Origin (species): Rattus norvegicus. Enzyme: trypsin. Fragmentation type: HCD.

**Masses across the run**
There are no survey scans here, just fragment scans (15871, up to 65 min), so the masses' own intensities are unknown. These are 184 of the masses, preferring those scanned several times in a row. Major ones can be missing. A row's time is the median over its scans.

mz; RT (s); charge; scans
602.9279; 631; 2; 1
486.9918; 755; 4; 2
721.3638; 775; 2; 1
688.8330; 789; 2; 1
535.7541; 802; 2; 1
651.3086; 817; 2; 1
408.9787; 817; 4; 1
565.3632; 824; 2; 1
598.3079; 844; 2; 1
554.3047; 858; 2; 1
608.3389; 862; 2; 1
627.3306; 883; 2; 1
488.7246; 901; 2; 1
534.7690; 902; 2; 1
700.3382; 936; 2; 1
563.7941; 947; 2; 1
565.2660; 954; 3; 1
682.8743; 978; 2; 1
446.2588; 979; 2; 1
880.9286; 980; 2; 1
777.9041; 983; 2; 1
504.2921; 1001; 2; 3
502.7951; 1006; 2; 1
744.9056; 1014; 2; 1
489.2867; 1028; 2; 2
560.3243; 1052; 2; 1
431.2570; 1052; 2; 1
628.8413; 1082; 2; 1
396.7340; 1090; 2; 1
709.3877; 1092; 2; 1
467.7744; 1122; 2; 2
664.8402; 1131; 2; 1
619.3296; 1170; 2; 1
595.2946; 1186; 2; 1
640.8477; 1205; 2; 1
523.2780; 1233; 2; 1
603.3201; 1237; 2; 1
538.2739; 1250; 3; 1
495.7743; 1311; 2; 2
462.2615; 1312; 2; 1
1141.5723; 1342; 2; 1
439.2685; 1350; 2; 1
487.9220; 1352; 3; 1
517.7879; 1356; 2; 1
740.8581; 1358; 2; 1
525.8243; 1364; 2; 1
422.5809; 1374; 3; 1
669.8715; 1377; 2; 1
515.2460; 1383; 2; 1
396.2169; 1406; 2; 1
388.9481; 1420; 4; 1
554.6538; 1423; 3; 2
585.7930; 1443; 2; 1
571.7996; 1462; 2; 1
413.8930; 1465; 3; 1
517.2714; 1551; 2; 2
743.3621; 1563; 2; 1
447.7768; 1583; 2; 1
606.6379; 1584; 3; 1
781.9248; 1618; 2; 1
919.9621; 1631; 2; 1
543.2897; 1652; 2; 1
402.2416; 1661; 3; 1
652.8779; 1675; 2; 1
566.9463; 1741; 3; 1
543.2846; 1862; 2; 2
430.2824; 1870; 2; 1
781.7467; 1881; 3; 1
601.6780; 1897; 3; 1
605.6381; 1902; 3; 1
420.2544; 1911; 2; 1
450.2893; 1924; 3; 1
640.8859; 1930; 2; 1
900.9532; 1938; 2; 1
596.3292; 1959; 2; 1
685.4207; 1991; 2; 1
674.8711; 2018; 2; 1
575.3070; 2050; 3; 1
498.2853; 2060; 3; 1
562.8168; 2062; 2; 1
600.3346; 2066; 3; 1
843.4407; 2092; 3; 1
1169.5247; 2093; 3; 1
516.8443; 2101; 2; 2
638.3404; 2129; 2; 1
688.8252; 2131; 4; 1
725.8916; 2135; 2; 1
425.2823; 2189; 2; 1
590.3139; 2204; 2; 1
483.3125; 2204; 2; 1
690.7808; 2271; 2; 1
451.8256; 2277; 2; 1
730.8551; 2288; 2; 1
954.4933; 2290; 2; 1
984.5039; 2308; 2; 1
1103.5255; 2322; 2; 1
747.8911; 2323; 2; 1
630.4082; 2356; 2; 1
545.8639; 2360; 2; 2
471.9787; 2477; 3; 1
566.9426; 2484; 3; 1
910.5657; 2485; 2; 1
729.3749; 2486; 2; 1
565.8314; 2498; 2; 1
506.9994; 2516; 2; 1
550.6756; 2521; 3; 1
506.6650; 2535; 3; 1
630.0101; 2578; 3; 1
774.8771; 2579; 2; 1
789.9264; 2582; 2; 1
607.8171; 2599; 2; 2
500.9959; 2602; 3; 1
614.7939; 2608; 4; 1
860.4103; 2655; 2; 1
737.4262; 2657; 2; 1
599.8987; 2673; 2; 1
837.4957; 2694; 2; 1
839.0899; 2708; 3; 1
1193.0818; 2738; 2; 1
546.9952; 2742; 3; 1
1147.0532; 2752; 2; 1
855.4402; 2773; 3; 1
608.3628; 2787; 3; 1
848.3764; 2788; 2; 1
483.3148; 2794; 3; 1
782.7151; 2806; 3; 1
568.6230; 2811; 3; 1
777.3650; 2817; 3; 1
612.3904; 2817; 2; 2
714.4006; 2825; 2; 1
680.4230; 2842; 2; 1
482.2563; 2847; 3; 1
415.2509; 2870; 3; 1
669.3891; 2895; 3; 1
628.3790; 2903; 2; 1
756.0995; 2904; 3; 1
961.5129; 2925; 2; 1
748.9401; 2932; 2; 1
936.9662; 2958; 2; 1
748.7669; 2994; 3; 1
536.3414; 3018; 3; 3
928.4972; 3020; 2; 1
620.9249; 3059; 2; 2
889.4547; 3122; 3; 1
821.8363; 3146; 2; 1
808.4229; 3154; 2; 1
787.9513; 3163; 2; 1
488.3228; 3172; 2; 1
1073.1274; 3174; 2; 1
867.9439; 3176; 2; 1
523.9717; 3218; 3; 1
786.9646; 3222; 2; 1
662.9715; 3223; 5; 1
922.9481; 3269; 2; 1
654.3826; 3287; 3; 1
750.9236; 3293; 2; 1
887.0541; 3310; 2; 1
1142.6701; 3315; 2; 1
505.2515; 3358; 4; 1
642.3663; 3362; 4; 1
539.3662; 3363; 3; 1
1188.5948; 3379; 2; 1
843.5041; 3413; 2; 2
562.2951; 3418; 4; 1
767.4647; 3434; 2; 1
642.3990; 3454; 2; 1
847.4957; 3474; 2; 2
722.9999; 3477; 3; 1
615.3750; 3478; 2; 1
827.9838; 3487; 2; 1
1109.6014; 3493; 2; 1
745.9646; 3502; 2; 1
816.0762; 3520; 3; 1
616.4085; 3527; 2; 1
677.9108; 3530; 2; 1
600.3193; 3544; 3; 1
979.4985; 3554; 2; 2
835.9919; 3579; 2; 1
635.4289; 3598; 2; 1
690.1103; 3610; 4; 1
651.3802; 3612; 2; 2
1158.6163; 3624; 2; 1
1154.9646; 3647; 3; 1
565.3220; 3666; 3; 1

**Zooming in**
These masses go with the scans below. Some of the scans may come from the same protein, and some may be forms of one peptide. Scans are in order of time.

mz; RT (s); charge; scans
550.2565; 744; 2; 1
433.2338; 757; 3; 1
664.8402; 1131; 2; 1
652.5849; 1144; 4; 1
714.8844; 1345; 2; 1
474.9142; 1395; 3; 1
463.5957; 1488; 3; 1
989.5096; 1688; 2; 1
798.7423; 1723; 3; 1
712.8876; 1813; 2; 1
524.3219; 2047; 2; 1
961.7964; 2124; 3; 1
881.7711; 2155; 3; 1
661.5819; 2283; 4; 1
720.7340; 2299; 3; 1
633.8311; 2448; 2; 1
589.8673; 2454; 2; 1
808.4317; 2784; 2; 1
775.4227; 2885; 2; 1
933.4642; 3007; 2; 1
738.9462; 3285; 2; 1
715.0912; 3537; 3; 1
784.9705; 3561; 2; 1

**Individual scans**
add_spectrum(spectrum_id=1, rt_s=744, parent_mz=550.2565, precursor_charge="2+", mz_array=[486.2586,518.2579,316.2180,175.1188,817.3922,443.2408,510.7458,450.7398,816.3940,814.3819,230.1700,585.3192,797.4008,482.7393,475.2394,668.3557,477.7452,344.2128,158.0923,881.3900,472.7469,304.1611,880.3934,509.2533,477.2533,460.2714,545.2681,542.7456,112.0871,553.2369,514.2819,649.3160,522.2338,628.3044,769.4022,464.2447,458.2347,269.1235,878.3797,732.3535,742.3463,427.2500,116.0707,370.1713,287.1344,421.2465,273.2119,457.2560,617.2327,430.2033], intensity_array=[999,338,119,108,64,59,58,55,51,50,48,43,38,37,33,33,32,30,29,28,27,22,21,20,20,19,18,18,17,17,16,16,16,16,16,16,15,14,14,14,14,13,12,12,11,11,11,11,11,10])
Proposed sequence: (+229.16)-NM(+15.99)SAM(+15.99)ER
Match confidence: 0.90
Source protein: Actin-related protein 2/3 complex subunit 1A (Arpc1a, Q99PD4)
Ion assignments: immonium R-NH3 at 112.0871; y(1)-NH3 at 158.0923; y(1) at 175.1188; cleaved tag at 230.1700; y(2)-NH3 at 287.1344; y(2) at 304.1611; a(1) at 316.2180; b(1) at 344.2128; b(2)-CH4SO at 427.2500; y(4)-CH4SO at 458.2347; b(3)-CH4SO at 514.2819; precursor-CH4SO++ at 518.2579; y(4) at 522.2338; y(5)-CH4SO at 545.2681; b(4)-CH4SO at 585.3192; b(4) at 649.3160; b(5)-CH4SO at 732.3535

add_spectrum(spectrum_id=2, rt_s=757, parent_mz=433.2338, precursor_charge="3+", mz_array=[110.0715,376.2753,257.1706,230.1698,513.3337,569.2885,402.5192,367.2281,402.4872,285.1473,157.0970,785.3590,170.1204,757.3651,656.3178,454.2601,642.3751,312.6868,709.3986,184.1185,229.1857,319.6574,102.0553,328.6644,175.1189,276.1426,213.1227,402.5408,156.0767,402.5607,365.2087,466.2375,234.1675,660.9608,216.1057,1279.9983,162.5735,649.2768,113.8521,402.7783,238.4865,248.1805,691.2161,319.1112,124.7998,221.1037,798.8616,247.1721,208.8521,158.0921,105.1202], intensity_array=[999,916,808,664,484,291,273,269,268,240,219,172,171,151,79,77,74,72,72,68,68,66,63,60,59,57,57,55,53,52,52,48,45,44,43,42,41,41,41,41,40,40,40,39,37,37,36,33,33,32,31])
Proposed sequence: (+229.16)-HSN(+0.98)SEHK(+229.16)
Match confidence: 0.99
Source protein: DNA topoisomerase 1 (Top1, Q9WUL0)
Ion assignments: immonium E at 102.0553; immonium H at 110.0715; b(1)++ at 184.1185; cleaved tag at 230.1698; y(2)++ at 257.1706; b(3)-H2O++ at 276.1426; b(3)++ at 285.1473; y(3)-H2O++ at 312.6868; b(4)-H2O++ at 319.6574; b(4)++ at 328.6644; y(4)++ at 365.2087; b(1) at 367.2281; y(1) at 376.2753; b(2) at 454.2601; y(6)++ at 466.2375; y(2) at 513.3337; b(3) at 569.2885; y(3) at 642.3751; b(4) at 656.3178; a(5) at 757.3651; b(5) at 785.3590

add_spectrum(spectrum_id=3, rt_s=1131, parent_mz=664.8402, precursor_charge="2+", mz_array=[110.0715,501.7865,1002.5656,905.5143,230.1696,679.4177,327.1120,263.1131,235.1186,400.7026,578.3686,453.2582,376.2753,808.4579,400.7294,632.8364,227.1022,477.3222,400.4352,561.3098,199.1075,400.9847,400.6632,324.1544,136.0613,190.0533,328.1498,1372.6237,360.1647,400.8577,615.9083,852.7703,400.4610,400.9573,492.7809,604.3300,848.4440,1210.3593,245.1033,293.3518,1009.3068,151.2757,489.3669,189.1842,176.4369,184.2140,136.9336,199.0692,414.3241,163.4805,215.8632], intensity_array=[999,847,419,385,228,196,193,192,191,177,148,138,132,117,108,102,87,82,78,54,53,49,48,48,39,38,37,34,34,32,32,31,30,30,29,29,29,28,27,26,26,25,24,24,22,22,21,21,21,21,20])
Proposed sequence: (+42.01)-M(+15.99)HPPETTTK(+229.16)
Match confidence: 0.99
Source protein: RCG27287, isoform CRA_a (Slc12a6, A6HP46)
Ion assignments: immonium H at 110.0715; b(1) at 190.0533; internal PE-CO at 199.1075; internal PE at 227.1022; cleaved tag at 230.1696; internal HP at 235.1186; b(2)-CH4SO at 263.1131; internal PPE at 324.1544; b(2) at 327.1120; internal PET at 328.1498; b(3)-CH4SO at 360.1647; y(1) at 376.2753; y(6)++ at 453.2582; y(2) at 477.3222; y(7)-H2O++ at 492.7809; y(7)++ at 501.7865; y(8)-H2O++ at 561.3098; y(3) at 578.3686; precursor-CH4SO++ at 632.8364; y(4) at 679.4177; y(5) at 808.4579; y(6) at 905.5143; y(7) at 1002.5656

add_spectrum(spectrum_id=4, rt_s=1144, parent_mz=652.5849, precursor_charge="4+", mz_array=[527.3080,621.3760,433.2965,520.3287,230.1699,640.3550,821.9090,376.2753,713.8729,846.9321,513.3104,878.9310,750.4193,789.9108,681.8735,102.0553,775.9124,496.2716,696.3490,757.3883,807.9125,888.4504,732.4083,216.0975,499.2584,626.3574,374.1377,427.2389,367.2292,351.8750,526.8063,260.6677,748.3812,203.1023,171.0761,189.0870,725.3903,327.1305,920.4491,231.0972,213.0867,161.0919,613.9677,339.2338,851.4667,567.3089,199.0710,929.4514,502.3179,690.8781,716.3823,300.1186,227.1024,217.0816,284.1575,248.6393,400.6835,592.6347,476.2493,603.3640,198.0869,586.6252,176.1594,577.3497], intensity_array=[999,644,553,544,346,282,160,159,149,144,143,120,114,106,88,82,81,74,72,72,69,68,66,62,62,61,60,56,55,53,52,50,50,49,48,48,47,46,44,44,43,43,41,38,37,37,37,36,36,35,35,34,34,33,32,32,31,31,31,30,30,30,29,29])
Proposed sequence: (+229.16)-HEAEK(+229.16)PEM(+15.99)SENTETSGK(+229.16)
Match confidence: 0.99
Source protein: LIM domain and actin-binding protein 1 (Lima1, F1LR10)
Ion assignments: immonium E at 102.0553; internal TS-CO at 161.0919; internal TS-H2O at 171.0761; internal TS at 189.0870; internal NT-H2O at 198.0869; internal SE-H2O at 199.0710; internal TE-CO at 203.1023; internal TE-H2O at 213.0867; internal NT at 216.0975; internal SE at 217.0816; internal PE at 227.1024; cleaved tag at 230.1699; internal TE at 231.0972; b(2)++ at 248.6393; y(3)++ at 260.6677; b(3)++ at 284.1575; a(1) at 339.2338; b(5)+++ at 351.8750; b(1) at 367.2292; internal PEM(+15.99) at 374.1377; y(1) at 376.2753; b(7)+++ at 427.2389; y(2) at 433.2965; b(8)+++ at 476.2493; b(2) at 496.2716; y(3)-H2O at 502.3179; y(3) at 520.3287; b(5)++ at 527.3080; b(3) at 567.3089; y(4)-H2O at 603.3640; y(4) at 621.3760; b(7)++ at 640.3550; b(4) at 696.3490; b(8)++ at 713.8729; y(5)-H2O at 732.4083; b(9)-H2O++ at 748.3812; y(5) at 750.4193; b(9)++ at 757.3883; b(10)++ at 821.9090; y(6) at 851.4667; b(11)++ at 878.9310; b(12)-H2O++ at 920.4491; b(12)++ at 929.4514

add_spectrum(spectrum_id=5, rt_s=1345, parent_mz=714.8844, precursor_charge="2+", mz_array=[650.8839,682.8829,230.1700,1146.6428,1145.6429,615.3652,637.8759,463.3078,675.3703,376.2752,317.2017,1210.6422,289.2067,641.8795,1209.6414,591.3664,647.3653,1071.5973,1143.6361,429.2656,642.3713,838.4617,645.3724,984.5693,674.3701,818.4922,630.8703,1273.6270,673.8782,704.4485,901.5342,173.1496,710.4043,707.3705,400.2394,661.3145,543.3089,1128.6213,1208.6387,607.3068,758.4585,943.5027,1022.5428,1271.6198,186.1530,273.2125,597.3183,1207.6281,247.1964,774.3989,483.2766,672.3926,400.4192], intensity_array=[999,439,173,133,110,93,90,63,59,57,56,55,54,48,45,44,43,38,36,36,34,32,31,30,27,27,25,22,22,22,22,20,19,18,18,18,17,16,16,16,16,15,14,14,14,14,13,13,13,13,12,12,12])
Proposed sequence: (+229.16)-SM(+15.99)M(+15.99)NLQSK(+229.16)
Match confidence: 0.90
Source protein: DNA topoisomerase 1 (Top1, Q9WUL0)
Ion assignments: cleaved tag at 230.1700; a(1) at 289.2067; b(1) at 317.2017; y(1) at 376.2752; b(2)-CH4SO at 400.2394; y(2) at 463.3078; y(3) at 591.3664; b(4)-CH4SO at 661.3145; precursor-CH4SO++ at 682.8829; y(4) at 704.4485; b(5)-CH4SO at 774.3989; y(5) at 818.4922; y(6)-CH4SO at 901.5342

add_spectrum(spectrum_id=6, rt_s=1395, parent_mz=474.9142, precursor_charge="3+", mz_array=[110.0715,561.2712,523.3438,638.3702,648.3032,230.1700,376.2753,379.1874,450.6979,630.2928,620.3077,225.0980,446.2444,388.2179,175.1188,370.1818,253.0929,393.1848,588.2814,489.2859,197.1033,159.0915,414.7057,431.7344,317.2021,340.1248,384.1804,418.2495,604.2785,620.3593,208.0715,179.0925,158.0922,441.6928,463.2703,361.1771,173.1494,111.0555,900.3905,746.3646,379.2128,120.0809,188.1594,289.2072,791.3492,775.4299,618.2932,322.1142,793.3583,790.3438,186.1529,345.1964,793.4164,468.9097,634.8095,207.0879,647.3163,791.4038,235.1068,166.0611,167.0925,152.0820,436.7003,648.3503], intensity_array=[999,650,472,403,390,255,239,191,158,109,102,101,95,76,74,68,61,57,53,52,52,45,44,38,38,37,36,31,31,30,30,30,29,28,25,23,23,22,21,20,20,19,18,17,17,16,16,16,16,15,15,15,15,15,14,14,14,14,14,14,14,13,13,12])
Proposed sequence: (+229.16)-SEDSHDFK(+229.16)
Match confidence: 0.99
Source protein: LIM domain and actin-binding protein 1 (Lima1, F1LR10)
Ion assignments: immonium H at 110.0715; immonium F at 120.0809; internal SH-CO at 197.1033; internal SH-H2O at 207.0879; internal SH at 225.0980; cleaved tag at 230.1700; internal HD at 253.0929; a(1) at 289.2072; b(1) at 317.2021; internal DSH-H2O at 322.1142; internal DSH at 340.1248; y(1) at 376.2753; y(4)-H2O++ at 379.2128; b(5)-H2O++ at 384.1804; y(4)++ at 388.2179; b(5)++ at 393.1848; a(2) at 418.2495; y(5)++ at 431.7344; b(6)-H2O++ at 441.6928; b(2) at 446.2444; b(6)++ at 450.6979; precursor-H2O+++ at 468.9097; y(2) at 523.3438; b(3) at 561.2712; a(4) at 620.3077; y(3)-H2O at 620.3593; b(4)-H2O at 630.2928; y(3) at 638.3702; b(4) at 648.3032; y(4) at 775.4299; b(6) at 900.3905

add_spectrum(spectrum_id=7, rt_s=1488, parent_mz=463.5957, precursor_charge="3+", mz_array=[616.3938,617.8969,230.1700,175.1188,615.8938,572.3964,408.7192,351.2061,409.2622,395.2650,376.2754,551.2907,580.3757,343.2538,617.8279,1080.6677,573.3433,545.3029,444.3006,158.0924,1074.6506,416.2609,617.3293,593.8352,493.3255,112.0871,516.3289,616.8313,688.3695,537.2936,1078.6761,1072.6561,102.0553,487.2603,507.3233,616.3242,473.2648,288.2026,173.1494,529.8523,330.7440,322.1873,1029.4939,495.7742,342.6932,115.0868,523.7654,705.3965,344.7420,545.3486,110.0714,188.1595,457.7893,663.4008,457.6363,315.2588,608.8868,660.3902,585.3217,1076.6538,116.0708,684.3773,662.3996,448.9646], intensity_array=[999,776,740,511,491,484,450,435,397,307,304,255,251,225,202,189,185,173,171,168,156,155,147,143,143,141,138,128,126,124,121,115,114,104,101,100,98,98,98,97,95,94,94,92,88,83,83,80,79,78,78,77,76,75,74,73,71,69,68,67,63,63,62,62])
Proposed sequence: (+229.16)-LTEDREQIR
Match confidence: 0.99
Source protein: Anthrax toxin receptor 1 (Antxr1, Q0PMD2)
Ion assignments: immonium E at 102.0553; immonium R-NH3 at 112.0871; y(1)-NH3 at 158.0924; y(1) at 175.1188; cleaved tag at 230.1700; y(2) at 288.2026; a(1) at 315.2588; y(5)-NH3++ at 342.6932; b(1) at 343.2538; y(5)++ at 351.2061; y(6)++ at 408.7192; y(3) at 416.2609; b(2) at 444.3006; b(6)++ at 487.2603; y(8)++ at 523.7654; y(4) at 545.3029; a(3) at 545.3486; b(7)++ at 551.2907; b(3) at 573.3433; y(5)-NH3 at 684.3773; b(4) at 688.3695; y(8)-NH3 at 1029.4939

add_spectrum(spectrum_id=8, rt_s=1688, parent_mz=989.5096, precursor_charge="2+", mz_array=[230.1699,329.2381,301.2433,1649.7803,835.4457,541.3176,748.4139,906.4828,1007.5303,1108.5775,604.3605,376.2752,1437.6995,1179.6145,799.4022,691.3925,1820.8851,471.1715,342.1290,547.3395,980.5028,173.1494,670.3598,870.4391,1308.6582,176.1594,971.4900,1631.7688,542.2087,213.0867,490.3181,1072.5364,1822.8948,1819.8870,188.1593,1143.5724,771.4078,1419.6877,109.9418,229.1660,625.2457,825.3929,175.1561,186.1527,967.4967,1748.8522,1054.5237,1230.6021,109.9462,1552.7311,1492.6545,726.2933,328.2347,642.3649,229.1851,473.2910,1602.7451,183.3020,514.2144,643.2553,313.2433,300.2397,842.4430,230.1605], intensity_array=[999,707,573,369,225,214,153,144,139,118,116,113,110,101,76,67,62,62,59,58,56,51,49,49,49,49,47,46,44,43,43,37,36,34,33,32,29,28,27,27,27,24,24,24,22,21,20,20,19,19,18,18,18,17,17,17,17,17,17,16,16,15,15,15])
Proposed sequence: (+229.16)-VPDEEATTASGSGGNK(+229.16)
Match confidence: 0.99
Source protein: Leukosialin (Spn, P13838)
Ion assignments: internal PD at 213.0867; cleaved tag at 230.1699; a(1) at 301.2433; b(1) at 329.2381; internal PDE at 342.1290; y(1) at 376.2752; internal PDEE at 471.1715; y(2)-NH3 at 473.2910; y(2) at 490.3181; b(3) at 541.3176; internal PDEEA at 542.2087; y(3) at 547.3395; y(4) at 604.3605; a(4) at 642.3649; internal PDEEAT at 643.2553; b(4) at 670.3598; y(5) at 691.3925; y(6) at 748.4139; a(5) at 771.4078; b(5) at 799.4022; y(15)++ at 825.3929; y(7) at 835.4457; a(6) at 842.4430; b(6) at 870.4391; y(8) at 906.4828; b(7) at 971.4900; precursor-H2O++ at 980.5028; y(9) at 1007.5303; b(8)-H2O at 1054.5237; b(8) at 1072.5364; y(10) at 1108.5775; b(9) at 1143.5724; y(11) at 1179.6145; b(10) at 1230.6021; y(12) at 1308.6582; y(13)-H2O at 1419.6877; y(13) at 1437.6995; y(14) at 1552.7311; b(15) at 1602.7451; y(15)-H2O at 1631.7688; y(15) at 1649.7803

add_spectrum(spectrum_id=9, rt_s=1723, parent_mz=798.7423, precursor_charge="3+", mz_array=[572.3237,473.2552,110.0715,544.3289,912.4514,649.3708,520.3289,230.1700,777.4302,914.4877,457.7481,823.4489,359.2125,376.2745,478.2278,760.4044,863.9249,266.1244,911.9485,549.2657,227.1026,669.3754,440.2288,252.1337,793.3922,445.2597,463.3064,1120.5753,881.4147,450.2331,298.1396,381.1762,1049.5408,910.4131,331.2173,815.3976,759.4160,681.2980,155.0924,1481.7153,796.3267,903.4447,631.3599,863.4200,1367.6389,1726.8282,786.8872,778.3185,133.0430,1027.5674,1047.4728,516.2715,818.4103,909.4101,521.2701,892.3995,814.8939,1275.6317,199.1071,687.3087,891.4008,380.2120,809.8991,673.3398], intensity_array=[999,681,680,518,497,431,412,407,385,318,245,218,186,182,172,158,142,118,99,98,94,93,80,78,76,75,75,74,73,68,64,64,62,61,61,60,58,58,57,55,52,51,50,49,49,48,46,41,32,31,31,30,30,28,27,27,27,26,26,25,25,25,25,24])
Proposed sequence: (+229.16)-ENVPPGPEAC(+57.02)SIHQEGSK(+229.16)
Match confidence: 0.99
Source protein: LIM domain and actin-binding protein 1 (Lima1, F1LR10)
Ion assignments: immonium H at 110.0715; immonium C(cam) at 133.0430; internal PE-CO at 199.1071; internal PE at 227.1026; cleaved tag at 230.1700; internal PPG at 252.1337; internal HQ at 266.1244; internal PEA at 298.1396; a(1) at 331.2173; b(1) at 359.2125; y(1) at 376.2745; y(5)-H2O++ at 380.2120; internal PGPE at 381.1762; a(2) at 445.2597; y(6)++ at 457.7481; y(2) at 463.3064; b(2) at 473.2552; internal PPGPE at 478.2278; y(3) at 520.3289; a(3) at 544.3289; internal PPGPEA at 549.2657; b(3) at 572.3237; y(4)-H2O at 631.3599; y(4) at 649.3708; b(4) at 669.3754; y(10)++ at 673.3398; y(5)-H2O at 759.4160; y(5)-NH3 at 760.4044; y(5) at 777.4302; y(13)++ at 814.8939; b(6) at 823.4489; y(14)++ at 863.4200; y(15)-NH3++ at 903.4447; y(15)++ at 911.9485; y(6) at 914.4877; y(7) at 1027.5674; b(8) at 1049.5408; b(9) at 1120.5753; b(11) at 1367.6389

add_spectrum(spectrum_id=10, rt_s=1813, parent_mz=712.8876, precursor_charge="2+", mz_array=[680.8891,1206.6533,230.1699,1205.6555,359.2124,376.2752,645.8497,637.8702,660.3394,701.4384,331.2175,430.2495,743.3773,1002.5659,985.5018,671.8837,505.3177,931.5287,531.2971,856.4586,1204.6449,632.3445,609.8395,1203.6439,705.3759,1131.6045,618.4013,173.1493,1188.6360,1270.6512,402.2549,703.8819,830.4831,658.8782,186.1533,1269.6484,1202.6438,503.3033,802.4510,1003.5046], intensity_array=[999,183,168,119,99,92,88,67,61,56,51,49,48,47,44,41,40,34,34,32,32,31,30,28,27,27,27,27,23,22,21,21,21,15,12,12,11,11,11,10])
Proposed sequence: (+229.16)-EATEM(+15.99)LEK(+229.16)
Match confidence: 0.99
Source protein: Signal transducing adaptor family member 1 (Stap1, A0ABK0LV17)
Ion assignments: cleaved tag at 230.1699; a(1) at 331.2175; b(1) at 359.2124; y(1) at 376.2752; a(2) at 402.2549; b(2) at 430.2495; a(3) at 503.3033; y(2) at 505.3177; b(3) at 531.2971; y(3) at 618.4013; a(4) at 632.3445; b(4) at 660.3394; precursor-CH4SO++ at 680.8891; y(4)-CH4SO at 701.4384; precursor-H2O++ at 703.8819; b(5)-CH4SO at 743.3773; y(5)-CH4SO at 830.4831; b(6)-CH4SO at 856.4586; y(6)-CH4SO at 931.5287; b(7)-CH4SO at 985.5018; y(7)-CH4SO at 1002.5659

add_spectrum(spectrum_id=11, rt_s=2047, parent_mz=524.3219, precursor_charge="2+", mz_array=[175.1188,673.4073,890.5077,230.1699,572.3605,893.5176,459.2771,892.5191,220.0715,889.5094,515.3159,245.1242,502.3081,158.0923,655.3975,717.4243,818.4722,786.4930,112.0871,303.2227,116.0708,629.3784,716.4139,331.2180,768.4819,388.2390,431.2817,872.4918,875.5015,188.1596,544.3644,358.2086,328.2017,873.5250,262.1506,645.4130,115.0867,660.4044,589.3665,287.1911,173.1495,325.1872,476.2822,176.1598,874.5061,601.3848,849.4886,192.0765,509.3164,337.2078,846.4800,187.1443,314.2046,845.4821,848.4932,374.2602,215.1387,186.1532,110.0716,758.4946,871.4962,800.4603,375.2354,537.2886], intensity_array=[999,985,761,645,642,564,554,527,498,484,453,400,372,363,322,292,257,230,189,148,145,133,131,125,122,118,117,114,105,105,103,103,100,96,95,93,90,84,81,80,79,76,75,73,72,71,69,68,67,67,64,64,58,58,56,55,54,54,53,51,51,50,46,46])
Proposed sequence: (+229.16)-TGALTLSR
Match confidence: 0.99
Source protein: Leukosialin (Spn, P13838)
Ion assignments: immonium R-NH3 at 112.0871; y(1)-NH3 at 158.0923; y(1) at 175.1188; internal LT-CO at 187.1443; internal LT at 215.1387; cleaved tag at 230.1699; y(2)-NH3 at 245.1242; y(2) at 262.1506; a(1) at 303.2227; b(1) at 331.2180; y(3)-NH3 at 358.2086; y(3) at 375.2354; b(2) at 388.2390; a(3) at 431.2817; b(3) at 459.2771; y(4) at 476.2822; precursor-H2O++ at 515.3159; a(4) at 544.3644; b(4) at 572.3605; y(5) at 589.3665; a(5) at 645.4130; b(5)-H2O at 655.3975; y(6) at 660.4044; b(5) at 673.4073; y(7) at 717.4243; a(6) at 758.4946; b(6)-H2O at 768.4819; b(6) at 786.4930; b(7) at 873.5250

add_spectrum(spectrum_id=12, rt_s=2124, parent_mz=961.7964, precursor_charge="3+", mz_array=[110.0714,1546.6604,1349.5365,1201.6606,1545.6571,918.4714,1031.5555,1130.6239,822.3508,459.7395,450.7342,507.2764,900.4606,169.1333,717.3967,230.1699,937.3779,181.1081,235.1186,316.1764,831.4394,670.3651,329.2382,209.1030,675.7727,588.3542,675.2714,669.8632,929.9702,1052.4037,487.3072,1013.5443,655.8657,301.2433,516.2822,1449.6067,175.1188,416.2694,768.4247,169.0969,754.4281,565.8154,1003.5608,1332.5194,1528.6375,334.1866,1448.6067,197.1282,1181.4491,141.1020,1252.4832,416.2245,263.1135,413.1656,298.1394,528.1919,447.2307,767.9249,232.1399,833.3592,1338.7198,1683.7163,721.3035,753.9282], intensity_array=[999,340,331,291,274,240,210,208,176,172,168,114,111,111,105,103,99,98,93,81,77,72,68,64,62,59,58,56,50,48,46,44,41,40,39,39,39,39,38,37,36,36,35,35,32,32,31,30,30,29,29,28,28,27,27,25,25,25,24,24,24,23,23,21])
Proposed sequence: (+229.16)-VSATENSLVAHPVPAEDDTC(+57.02)NSQGR
Match confidence: 0.99
Source protein: LIM domain and actin-binding protein 1 (Lima1, F1LR10)
Ion assignments: immonium H at 110.0714; internal PA-CO at 141.1020; internal PA at 169.0969; internal PV-CO at 169.1333; y(1) at 175.1188; internal AH-CO at 181.1081; internal PV at 197.1282; internal AH at 209.1030; cleaved tag at 230.1699; y(2) at 232.1399; internal HP at 235.1186; internal PAE at 298.1394; a(1) at 301.2433; b(1) at 329.2382; internal HPV at 334.1866; internal PAED at 413.1656; b(2) at 416.2694; y(4) at 447.2307; b(3) at 487.3072; internal PAEDD at 528.1919; b(4) at 588.3542; b(11)++ at 669.8632; b(11)++ isotope at 670.3651; y(12)++ at 675.2714; y(12)++ isotope at 675.7727; b(5) at 717.3967; y(6) at 721.3035; b(13)++ at 767.9249; b(13)++ isotope at 768.4247; y(7) at 822.3508; b(6) at 831.4394; b(7)-H2O at 900.4606; b(7) at 918.4714; y(8) at 937.3779; a(8) at 1003.5608; b(8)-H2O at 1013.5443; b(8) at 1031.5555; y(9) at 1052.4037; b(9) at 1130.6239; y(10) at 1181.4491; b(10) at 1201.6606; y(11) at 1252.4832; y(12)-NH3 at 1332.5194; b(11) at 1338.7198; y(12) at 1349.5365; y(13) at 1448.6067; y(13) isotope at 1449.6067; y(14)-NH3 at 1528.6375; y(14) at 1545.6571; y(14) isotope at 1546.6604

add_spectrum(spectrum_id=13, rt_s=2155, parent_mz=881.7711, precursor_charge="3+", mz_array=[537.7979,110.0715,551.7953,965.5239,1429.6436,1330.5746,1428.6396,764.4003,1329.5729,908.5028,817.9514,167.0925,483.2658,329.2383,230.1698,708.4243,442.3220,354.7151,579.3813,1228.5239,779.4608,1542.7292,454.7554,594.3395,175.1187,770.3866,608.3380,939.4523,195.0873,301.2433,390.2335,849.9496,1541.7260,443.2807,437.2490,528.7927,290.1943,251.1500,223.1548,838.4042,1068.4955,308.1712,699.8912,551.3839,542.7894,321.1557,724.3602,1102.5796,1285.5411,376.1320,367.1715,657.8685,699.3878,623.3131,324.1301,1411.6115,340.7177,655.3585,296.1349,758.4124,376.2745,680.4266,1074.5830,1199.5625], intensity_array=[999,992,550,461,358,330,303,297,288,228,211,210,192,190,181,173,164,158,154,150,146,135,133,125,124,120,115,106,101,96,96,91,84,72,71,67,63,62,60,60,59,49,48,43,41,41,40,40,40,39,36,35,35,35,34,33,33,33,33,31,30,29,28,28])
Proposed sequence: (+229.16)-VLHEAEGHIVTC(+57.02)ETNTGEVYR
Match confidence: 0.99
Source protein: Small nuclear ribonucleoprotein Sm D3 (Snrpd3, A0ABK0L1P4)
Ion assignments: immonium H at 110.0715; internal GH-CO at 167.0925; y(1) at 175.1187; internal GH at 195.0873; internal LH-CO at 223.1548; cleaved tag at 230.1698; internal LH at 251.1500; b(3)++ at 290.1943; a(1) at 301.2433; internal GHI at 308.1712; y(2)-NH3 at 321.1557; internal EGH at 324.1301; b(1) at 329.2383; b(4)++ at 354.7151; b(5)++ at 390.2335; y(3) at 437.2490; b(2) at 442.3220; b(6)++ at 454.7554; b(7)++ at 483.2658; b(8)-H2O++ at 542.7894; a(3) at 551.3839; b(8)++ at 551.7953; b(3) at 579.3813; b(9)++ at 608.3380; y(5) at 623.3131; b(10)++ at 657.8685; a(4) at 680.4266; b(11)-H2O++ at 699.3878; b(11)-H2O++ isotope at 699.8912; b(4) at 708.4243; y(6) at 724.3602; b(5) at 779.4608; y(7) at 838.4042; b(6) at 908.5028; y(8) at 939.4523; b(7) at 965.5239; y(9) at 1068.4955; a(8) at 1074.5830; b(8) at 1102.5796; y(10) at 1228.5239; y(11) at 1329.5729; y(11) isotope at 1330.5746; y(12)-NH3 at 1411.6115; y(12) at 1428.6396; y(12) isotope at 1429.6436; y(13) at 1541.7260; y(13) isotope at 1542.7292

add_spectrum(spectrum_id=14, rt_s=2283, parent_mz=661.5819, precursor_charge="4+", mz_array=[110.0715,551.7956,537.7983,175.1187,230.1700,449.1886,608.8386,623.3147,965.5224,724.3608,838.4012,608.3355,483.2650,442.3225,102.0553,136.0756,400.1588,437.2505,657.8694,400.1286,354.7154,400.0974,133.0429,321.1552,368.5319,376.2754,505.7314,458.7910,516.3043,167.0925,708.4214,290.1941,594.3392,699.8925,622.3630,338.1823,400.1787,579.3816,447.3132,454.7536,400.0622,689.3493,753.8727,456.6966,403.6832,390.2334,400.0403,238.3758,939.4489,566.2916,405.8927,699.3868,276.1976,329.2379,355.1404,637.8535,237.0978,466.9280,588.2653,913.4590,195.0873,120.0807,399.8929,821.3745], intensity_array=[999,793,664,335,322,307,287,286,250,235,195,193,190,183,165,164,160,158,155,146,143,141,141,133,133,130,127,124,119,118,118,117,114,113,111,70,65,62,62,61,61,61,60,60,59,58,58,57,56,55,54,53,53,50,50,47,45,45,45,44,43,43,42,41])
The same neutral mass as scan 13, in a different charge state, but 2 min later. Shared peaks include that scan's b(9)++, b(10)++, y(1), y(3), y(5), y(6), y(7) and y(8).
Proposed sequence: (+229.16)-VLHEAEGHIVTC(+57.02)ETNTGEVYR
Match confidence: 0.99
Source protein: Small nuclear ribonucleoprotein Sm D3 (Snrpd3, A0ABK0L1P4)
Ion assignments: immonium E at 102.0553; immonium H at 110.0715; immonium C(cam) at 133.0429; immonium Y at 136.0756; internal GH-CO at 167.0925; y(1) at 175.1187; internal GH at 195.0873; cleaved tag at 230.1700; b(3)++ at 290.1941; y(2)-NH3 at 321.1552; b(1) at 329.2379; y(2) at 338.1823; b(4)++ at 354.7154; b(5)++ at 390.2334; b(9)+++ at 405.8927; y(3) at 437.2505; b(2) at 442.3225; b(6)++ at 454.7536; b(7)++ at 483.2650; b(8)++ at 551.7956; y(4) at 566.2916; b(3) at 579.3816; b(9)++ at 608.3355; b(9)++ isotope at 608.8386; y(5) at 623.3147; b(10)++ at 657.8694; b(11)-H2O++ at 699.3868; b(4) at 708.4214; y(6) at 724.3608; y(7)-NH3 at 821.3745; y(7) at 838.4012; y(8) at 939.4489; b(7) at 965.5224

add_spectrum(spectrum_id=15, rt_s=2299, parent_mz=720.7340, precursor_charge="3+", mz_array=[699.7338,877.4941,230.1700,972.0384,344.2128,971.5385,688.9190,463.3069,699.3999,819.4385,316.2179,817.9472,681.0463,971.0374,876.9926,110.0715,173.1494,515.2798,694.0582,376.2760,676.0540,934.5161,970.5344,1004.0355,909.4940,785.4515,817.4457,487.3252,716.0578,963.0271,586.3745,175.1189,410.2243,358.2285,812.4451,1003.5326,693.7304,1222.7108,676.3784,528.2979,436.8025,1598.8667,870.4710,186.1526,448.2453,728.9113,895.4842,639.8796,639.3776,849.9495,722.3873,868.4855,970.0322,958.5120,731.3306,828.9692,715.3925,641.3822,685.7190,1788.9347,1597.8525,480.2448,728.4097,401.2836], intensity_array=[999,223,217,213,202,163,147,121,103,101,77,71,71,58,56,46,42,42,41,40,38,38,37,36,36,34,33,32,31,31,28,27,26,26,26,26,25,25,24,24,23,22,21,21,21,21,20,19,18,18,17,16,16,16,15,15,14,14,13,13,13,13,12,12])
Proposed sequence: (+229.16)-NPSLGNM(+15.99)ILRPGSDSK(+229.16)
Match confidence: 0.99
Source protein: Signal transducing adaptor family member 1 (Stap1, A0ABK0LV17)
Ion assignments: cleaved tag at 230.1700; a(1) at 316.2179; b(1) at 344.2128; y(1) at 376.2760; y(6)++ at 410.2243; y(2) at 463.3069; b(3) at 528.2979; b(4) at 641.3822; precursor-CH4SO+++ at 699.3999; y(5) at 722.3873; b(6) at 812.4451; y(6) at 819.4385; b(7)-CH4SO at 895.4842; y(7)-NH3 at 958.5120

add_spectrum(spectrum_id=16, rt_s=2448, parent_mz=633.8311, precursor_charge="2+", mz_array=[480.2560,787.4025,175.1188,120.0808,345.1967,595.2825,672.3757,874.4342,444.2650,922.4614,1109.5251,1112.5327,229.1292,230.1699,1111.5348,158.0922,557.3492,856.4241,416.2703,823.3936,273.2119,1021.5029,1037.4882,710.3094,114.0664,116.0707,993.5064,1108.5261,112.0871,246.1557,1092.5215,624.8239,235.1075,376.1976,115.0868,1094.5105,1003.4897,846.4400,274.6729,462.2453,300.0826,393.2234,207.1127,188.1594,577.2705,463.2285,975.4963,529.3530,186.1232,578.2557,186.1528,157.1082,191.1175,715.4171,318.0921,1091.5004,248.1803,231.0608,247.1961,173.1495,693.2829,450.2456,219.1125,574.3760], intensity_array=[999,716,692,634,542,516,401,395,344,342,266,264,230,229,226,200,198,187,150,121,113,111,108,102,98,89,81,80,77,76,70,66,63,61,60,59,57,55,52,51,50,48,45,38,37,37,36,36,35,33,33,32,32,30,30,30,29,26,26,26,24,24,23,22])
Proposed sequence: (+229.16)-DVIDDSFAR
Match confidence: 0.99
Source protein: Matrix metalloproteinase-9 (Mmp9, D3ZYK8)
Ion assignments: immonium R-NH3 at 112.0871; immonium F at 120.0808; y(1)-H2O at 157.1082; y(1)-NH3 at 158.0922; y(1) at 175.1188; internal FA-CO at 191.1175; internal SF-CO at 207.1127; internal FA at 219.1125; y(2)-NH3 at 229.1292; cleaved tag at 230.1699; internal DD at 231.0608; internal SF at 235.1075; y(2) at 246.1557; internal DDS-H2O at 300.0826; internal DDS at 318.0921; b(1) at 345.1967; y(3)-NH3 at 376.1976; y(3) at 393.2234; a(2) at 416.2703; b(2) at 444.2650; y(4)-H2O at 462.2453; y(4)-NH3 at 463.2285; y(4) at 480.2560; a(3) at 529.3530; b(3) at 557.3492; y(5)-H2O at 577.2705; y(5)-NH3 at 578.2557; y(5) at 595.2825; precursor-H2O++ at 624.8239; b(4) at 672.3757; y(6)-NH3 at 693.2829; y(6) at 710.3094; b(5) at 787.4025; y(7) at 823.3936; a(6) at 846.4400; b(6)-H2O at 856.4241; b(6) at 874.4342; y(8) at 922.4614; a(7) at 993.5064; b(7)-H2O at 1003.4897; b(7) at 1021.5029

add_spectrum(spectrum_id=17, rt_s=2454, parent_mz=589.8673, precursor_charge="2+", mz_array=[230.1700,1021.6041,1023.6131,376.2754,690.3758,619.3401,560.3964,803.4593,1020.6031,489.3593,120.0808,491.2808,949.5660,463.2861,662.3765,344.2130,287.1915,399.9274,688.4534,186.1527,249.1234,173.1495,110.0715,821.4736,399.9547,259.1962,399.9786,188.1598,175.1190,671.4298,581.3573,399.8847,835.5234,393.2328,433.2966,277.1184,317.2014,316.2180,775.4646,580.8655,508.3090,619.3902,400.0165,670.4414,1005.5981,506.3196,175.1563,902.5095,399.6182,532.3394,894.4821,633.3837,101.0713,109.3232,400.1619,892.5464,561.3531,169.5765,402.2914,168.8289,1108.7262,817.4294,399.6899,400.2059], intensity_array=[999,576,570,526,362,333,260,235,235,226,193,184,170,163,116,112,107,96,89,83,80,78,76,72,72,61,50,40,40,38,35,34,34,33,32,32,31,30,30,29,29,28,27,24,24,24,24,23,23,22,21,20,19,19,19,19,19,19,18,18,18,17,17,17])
Proposed sequence: (+229.16)-GGFQALK(+229.16)
Match confidence: 0.99
Source protein: a variant or close relative of Anthrax toxin receptor 1 (Antxr1, Q0PMD2)
Ion assignments: immonium Q at 101.0713; immonium F at 120.0808; cleaved tag at 230.1700; a(1) at 259.1962; b(1) at 287.1915; a(2) at 316.2180; b(2) at 344.2130; y(1) at 376.2754; a(3) at 463.2861; y(2) at 489.3593; b(3) at 491.2808; y(3) at 560.3964; precursor-H2O++ at 580.8655; precursor-NH3++ at 581.3573; b(4) at 619.3401; y(4)-H2O at 670.4414; y(4)-NH3 at 671.4298; y(4) at 688.4534; b(5) at 690.3758; a(6) at 775.4646; b(6) at 803.4593; y(5) at 835.5234; y(6) at 892.5464

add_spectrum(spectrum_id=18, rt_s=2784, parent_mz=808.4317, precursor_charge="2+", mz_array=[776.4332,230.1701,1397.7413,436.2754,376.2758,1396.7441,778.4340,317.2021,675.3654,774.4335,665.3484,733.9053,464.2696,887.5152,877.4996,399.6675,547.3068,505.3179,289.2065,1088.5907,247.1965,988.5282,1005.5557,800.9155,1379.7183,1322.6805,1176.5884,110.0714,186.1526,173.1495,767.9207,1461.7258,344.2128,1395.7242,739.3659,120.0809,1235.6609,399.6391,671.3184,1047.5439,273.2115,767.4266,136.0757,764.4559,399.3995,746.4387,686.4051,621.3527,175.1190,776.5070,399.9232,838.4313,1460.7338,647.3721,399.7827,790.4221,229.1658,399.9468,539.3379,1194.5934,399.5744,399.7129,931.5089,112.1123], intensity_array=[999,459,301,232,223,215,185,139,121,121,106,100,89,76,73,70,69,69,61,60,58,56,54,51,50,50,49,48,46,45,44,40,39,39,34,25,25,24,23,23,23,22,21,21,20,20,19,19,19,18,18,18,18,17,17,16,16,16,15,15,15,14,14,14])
Proposed sequence: (+229.16)-SFM(+15.99)QVLC(+57.02)EK(+229.16)
Match confidence: 0.99
Source protein: Tubulin-specific chaperone cofactor E-like protein (Tbcel, Q5PQJ7)
Ion assignments: immonium F at 120.0809; cleaved tag at 230.1701; a(1) at 289.2065; b(1) at 317.2021; y(1) at 376.2758; a(2) at 436.2754; b(2) at 464.2696; y(2) at 505.3179; b(3)-CH4SO at 547.3068; y(3) at 665.3484; b(4)-CH4SO at 675.3654; b(4) at 739.3659; b(5)-CH4SO at 774.4335; precursor-CH4SO++ at 776.4332; y(4) at 778.4340; b(5) at 838.4313; y(5) at 877.4996; b(6)-CH4SO at 887.5152; y(6)-NH3 at 988.5282; y(6) at 1005.5557; b(7)-CH4SO at 1047.5439; y(7)-CH4SO at 1088.5907; b(8)-CH4SO at 1176.5884; y(8)-CH4SO at 1235.6609

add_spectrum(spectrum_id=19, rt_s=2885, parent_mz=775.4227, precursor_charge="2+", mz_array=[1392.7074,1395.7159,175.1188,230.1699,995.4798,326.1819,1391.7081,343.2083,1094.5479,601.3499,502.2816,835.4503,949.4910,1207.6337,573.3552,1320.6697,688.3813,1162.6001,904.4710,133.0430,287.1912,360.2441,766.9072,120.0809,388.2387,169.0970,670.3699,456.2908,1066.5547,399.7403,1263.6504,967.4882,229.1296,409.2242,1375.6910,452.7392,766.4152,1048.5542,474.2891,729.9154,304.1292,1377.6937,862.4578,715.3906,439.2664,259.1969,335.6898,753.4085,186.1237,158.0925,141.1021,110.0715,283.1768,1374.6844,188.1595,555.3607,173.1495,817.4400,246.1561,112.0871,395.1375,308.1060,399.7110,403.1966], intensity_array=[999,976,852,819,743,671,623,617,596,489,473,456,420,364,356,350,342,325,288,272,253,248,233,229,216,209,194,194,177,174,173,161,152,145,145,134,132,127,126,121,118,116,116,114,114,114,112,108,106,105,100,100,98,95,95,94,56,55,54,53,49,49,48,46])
Proposed sequence: (+229.16)-GTNVSFC(+57.02)VLPAR
Match confidence: 0.99
Source protein: Synaptojanin-1 (Synj1, Q62910)
Ion assignments: immonium R-NH3 at 112.0871; immonium F at 120.0809; immonium C(cam) at 133.0430; internal PA-CO at 141.1021; y(1)-NH3 at 158.0925; internal PA at 169.0970; y(1) at 175.1188; y(2)-NH3 at 229.1296; cleaved tag at 230.1699; y(2) at 246.1561; a(1) at 259.1969; b(1) at 287.1912; internal FC(+57.02) at 308.1060; y(3)-NH3 at 326.1819; y(3) at 343.2083; a(2) at 360.2441; b(2) at 388.2387; internal SFC(+57.02) at 395.1375; y(4)-NH3 at 439.2664; y(4) at 456.2908; a(3) at 474.2891; b(3) at 502.2816; y(5) at 555.3607; a(4) at 573.3552; b(4) at 601.3499; b(5)-H2O at 670.3699; b(5) at 688.3813; y(6) at 715.3906; precursor-H2O++ at 766.4152; precursor-NH3++ at 766.9072; b(6)-H2O at 817.4400; b(6) at 835.4503; y(7) at 862.4578; y(8) at 949.4910; a(7) at 967.4882; b(7) at 995.4798; y(9) at 1048.5542; a(8) at 1066.5547; b(8) at 1094.5479; y(10) at 1162.6001; b(9) at 1207.6337; y(11) at 1263.6504

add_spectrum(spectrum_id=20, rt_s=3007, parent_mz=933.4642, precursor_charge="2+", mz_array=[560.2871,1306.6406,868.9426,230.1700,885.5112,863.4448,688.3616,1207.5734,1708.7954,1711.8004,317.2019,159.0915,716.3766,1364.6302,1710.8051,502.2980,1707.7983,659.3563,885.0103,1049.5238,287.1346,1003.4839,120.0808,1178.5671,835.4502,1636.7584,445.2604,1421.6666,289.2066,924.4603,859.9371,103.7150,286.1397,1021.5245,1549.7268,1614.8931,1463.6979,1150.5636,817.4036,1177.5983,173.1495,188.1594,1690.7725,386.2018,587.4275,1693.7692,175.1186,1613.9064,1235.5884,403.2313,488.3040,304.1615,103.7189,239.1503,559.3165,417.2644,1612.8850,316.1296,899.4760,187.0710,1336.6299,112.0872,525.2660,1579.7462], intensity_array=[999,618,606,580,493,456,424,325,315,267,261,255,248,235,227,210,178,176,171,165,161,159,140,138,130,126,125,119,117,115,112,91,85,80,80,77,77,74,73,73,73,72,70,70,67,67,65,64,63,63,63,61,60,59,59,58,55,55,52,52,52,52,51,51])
Proposed sequence: (+229.16)-SQDVGFWEGEVVRE
Match confidence: 0.99
Source protein: LIM domain and actin-binding protein 1 (Lima1, F1LR10)
Ion assignments: immonium R-NH3 at 112.0872; immonium F at 120.0808; immonium W at 159.0915; internal EG at 187.0710; cleaved tag at 230.1700; internal GEV at 286.1397; y(2)-NH3 at 287.1346; a(1) at 289.2066; y(2) at 304.1615; internal WE at 316.1296; b(1) at 317.2019; y(3)-NH3 at 386.2018; y(3) at 403.2313; a(2) at 417.2644; b(2) at 445.2604; y(4) at 502.2980; b(3) at 560.2871; b(4) at 659.3563; y(6) at 688.3616; b(5) at 716.3766; y(7) at 817.4036; a(6) at 835.4502; b(13)++ at 859.9371; b(6) at 863.4448; precursor-H2O++ at 924.4603; y(8) at 1003.4839; a(7) at 1021.5245; b(7) at 1049.5238; b(8) at 1178.5671; y(10) at 1207.5734; b(9) at 1235.5884; y(11) at 1306.6406; a(10) at 1336.6299; b(10) at 1364.6302; y(12) at 1421.6666; b(11) at 1463.6979; y(13) at 1549.7268

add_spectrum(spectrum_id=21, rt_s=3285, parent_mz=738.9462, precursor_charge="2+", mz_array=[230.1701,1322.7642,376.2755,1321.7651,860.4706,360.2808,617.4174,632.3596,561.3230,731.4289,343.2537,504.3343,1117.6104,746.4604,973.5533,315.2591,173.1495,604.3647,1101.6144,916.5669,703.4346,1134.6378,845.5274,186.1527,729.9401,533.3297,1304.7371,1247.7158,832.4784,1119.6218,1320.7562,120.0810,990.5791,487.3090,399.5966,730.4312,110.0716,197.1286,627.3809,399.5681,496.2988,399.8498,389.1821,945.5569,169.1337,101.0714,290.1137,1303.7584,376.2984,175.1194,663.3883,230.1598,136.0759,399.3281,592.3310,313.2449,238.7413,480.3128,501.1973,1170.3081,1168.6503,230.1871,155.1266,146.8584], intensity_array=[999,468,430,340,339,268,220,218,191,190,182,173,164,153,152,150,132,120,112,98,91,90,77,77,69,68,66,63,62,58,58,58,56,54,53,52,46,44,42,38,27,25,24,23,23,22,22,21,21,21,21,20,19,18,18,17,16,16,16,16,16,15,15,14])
Proposed sequence: (+229.16)-LW(+31.99)AVELQK(+229.16)
Match confidence: 0.90
Source protein: Synaptojanin-1 (Synj1, Q62910)
Ion assignments: immonium Q at 101.0714; cleaved tag at 230.1701; internal W(+31.99)A at 290.1137; a(1) at 315.2591; b(1) at 343.2537; y(1) at 376.2755; internal W(+31.99)AV at 389.1821; y(2)-NH3 at 487.3090; y(2) at 504.3343; a(2) at 533.3297; b(2) at 561.3230; a(3) at 604.3647; y(3) at 617.4174; b(3) at 632.3596; a(4) at 703.4346; precursor-H2O++ at 729.9401; precursor-NH3++ at 730.4312; b(4) at 731.4289; y(4) at 746.4604; a(5) at 832.4784; y(5) at 845.5274; b(5) at 860.4706; y(6) at 916.5669; a(6) at 945.5569; b(6) at 973.5533; b(7) at 1101.6144; y(7)-NH3 at 1117.6104; y(7) at 1134.6378

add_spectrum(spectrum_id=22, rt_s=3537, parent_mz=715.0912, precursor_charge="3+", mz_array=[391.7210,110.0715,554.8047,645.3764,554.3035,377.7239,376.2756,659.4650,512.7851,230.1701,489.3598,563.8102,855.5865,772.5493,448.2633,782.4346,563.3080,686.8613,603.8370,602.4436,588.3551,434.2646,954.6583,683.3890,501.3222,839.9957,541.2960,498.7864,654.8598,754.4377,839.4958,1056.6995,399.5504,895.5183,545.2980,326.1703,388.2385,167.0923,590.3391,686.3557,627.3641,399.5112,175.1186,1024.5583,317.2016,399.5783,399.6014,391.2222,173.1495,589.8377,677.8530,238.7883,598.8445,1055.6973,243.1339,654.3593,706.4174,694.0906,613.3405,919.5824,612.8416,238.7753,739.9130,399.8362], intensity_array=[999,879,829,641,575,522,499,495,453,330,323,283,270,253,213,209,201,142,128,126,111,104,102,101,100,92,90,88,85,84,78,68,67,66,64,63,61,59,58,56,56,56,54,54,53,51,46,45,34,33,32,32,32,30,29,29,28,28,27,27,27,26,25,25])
Proposed sequence: (+229.16)-SALSGHLETVM(+15.99)LGLLK(+229.16)
Match confidence: 0.99
Source protein: Annexin A2 (Anxa2, Q07936)
Ion assignments: immonium H at 110.0715; cleaved tag at 230.1701; internal LE at 243.1339; b(1) at 317.2016; y(1) at 376.2756; b(2) at 388.2385; b(6)++ at 391.7210; b(7)++ at 448.2633; y(2) at 489.3598; b(3) at 501.3222; b(8)++ at 512.7851; b(9)-H2O++ at 554.3035; b(9)++ at 563.3080; b(4) at 588.3551; y(3) at 602.4436; b(10)-H2O++ at 603.8370; b(10)++ at 612.8416; b(10)++ isotope at 613.3405; b(5)-H2O at 627.3641; b(5) at 645.3764; y(4) at 659.4650; b(11)++ at 686.3557; a(6) at 754.4377; y(5) at 772.5493; b(6) at 782.4346; y(6)-CH4SO at 855.5865; b(7) at 895.5183; y(6) at 919.5824; y(7)-CH4SO at 954.6583; b(8) at 1024.5583; y(8)-CH4SO at 1055.6973

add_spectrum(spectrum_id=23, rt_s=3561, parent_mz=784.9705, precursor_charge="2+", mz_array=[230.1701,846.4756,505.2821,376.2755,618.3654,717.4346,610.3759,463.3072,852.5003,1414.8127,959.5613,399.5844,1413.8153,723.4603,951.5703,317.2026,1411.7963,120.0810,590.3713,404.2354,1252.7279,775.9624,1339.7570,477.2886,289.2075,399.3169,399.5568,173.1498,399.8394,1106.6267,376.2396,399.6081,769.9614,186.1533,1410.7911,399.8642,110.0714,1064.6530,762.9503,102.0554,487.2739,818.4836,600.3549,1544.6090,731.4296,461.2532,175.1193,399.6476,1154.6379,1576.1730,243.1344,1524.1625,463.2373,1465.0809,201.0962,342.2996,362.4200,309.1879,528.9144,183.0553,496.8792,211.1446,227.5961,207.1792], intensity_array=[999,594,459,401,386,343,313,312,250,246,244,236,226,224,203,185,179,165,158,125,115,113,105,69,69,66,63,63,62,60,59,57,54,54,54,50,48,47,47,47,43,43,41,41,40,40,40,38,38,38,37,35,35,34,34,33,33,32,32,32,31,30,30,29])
Proposed sequence: (+229.16)-SSTIVEIFSK(+229.16)
Match confidence: 0.99
Source protein: LIM domain and actin-binding protein 1 (Lima1, F1LR10)
Ion assignments: immonium E at 102.0554; immonium F at 120.0810; cleaved tag at 230.1701; internal EI at 243.1344; a(1) at 289.2075; b(1) at 317.2026; a(2) at 376.2396; y(1) at 376.2755; b(2) at 404.2354; y(2) at 463.3072; a(3) at 477.2886; b(3)-H2O at 487.2739; b(3) at 505.2821; a(4) at 590.3713; b(4)-H2O at 600.3549; y(3) at 610.3759; b(4) at 618.3654; b(5) at 717.4346; y(4) at 723.4603; precursor-H2O++ at 775.9624; a(6) at 818.4836; b(6) at 846.4756; y(5) at 852.5003; y(6) at 951.5703; b(7) at 959.5613; y(7) at 1064.6530; b(8) at 1106.6267; y(9) at 1252.7279

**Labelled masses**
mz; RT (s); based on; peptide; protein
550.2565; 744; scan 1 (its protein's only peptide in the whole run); (+229.16)-NM(+15.99)SAM(+15.99)ER; Arpc1a (rests on one peptide)
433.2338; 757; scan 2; (+229.16)-HSN(+0.98)SEHK(+229.16); Top1
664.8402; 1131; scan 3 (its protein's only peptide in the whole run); (+42.01)-M(+15.99)HPPETTTK(+229.16); Slc12a6 (rests on one peptide)
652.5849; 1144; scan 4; (+229.16)-HEAEK(+229.16)PEM(+15.99)SENTETSGK(+229.16); Lima1
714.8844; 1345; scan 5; (+229.16)-SM(+15.99)M(+15.99)NLQSK(+229.16); Top1
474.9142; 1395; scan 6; (+229.16)-SEDSHDFK(+229.16); Lima1
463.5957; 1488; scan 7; (+229.16)-LTEDREQIR; Antxr1
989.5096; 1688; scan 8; (+229.16)-VPDEEATTASGSGGNK(+229.16); Spn
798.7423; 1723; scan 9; (+229.16)-ENVPPGPEAC(+57.02)SIHQEGSK(+229.16); Lima1
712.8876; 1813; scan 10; (+229.16)-EATEM(+15.99)LEK(+229.16); Stap1
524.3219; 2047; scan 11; (+229.16)-TGALTLSR; Spn
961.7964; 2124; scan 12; (+229.16)-VSATENSLVAHPVPAEDDTC(+57.02)NSQGR; Lima1
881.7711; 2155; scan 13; (+229.16)-VLHEAEGHIVTC(+57.02)ETNTGEVYR; Snrpd3
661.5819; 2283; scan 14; (+229.16)-VLHEAEGHIVTC(+57.02)ETNTGEVYR; Snrpd3
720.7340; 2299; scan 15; (+229.16)-NPSLGNM(+15.99)ILRPGSDSK(+229.16); Stap1
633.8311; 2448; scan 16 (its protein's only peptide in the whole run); (+229.16)-DVIDDSFAR; Mmp9 (rests on one peptide)
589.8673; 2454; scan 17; (+229.16)-GGFQALK(+229.16); a variant or close relative of Antxr1
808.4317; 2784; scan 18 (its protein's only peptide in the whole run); (+229.16)-SFM(+15.99)QVLC(+57.02)EK(+229.16); Tbcel (rests on one peptide)
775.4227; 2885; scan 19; (+229.16)-GTNVSFC(+57.02)VLPAR; Synj1
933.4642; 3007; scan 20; (+229.16)-SQDVGFWEGEVVRE; Lima1
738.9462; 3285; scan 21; (+229.16)-LW(+31.99)AVELQK(+229.16); Synj1
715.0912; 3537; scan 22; (+229.16)-SALSGHLETVM(+15.99)LGLLK(+229.16); Anxa2
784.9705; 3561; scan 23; (+229.16)-SSTIVEIFSK(+229.16); Lima1

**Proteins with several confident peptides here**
- Scans 2 and 5: 2 peptides of DNA topoisomerase 1 (Top1, Q9WUL0). These scans cover residues 51-57 and 645-652 of its 767 residues.
- Scans 4, 6, 9, 12, 20 and 23: 6 peptides of LIM domain and actin-binding protein 1 (Lima1, F1LR10). These scans cover residues 31-40, 145-152, 170-186, 305-347 and 722-735 of its 755 residues.
- Scans 7 and 17: 2 peptides of Anthrax toxin receptor 1 (Antxr1, Q0PMD2) or of its close relatives.
- Scans 8 and 11: 2 peptides of Leukosialin (Spn, P13838). These scans cover residues 262-269 and 286-301 of its 378 residues.
- Scans 10 and 15: 2 peptides of Signal transducing adaptor family member 1 (Stap1, A0ABK0LV17). These scans cover residues 188-211 of its 315 residues.
- Scans 19 and 21: 2 peptides of Synaptojanin-1 (Synj1, Q62910). These scans cover residues 610-617 and 1524-1535 of its 1574 residues.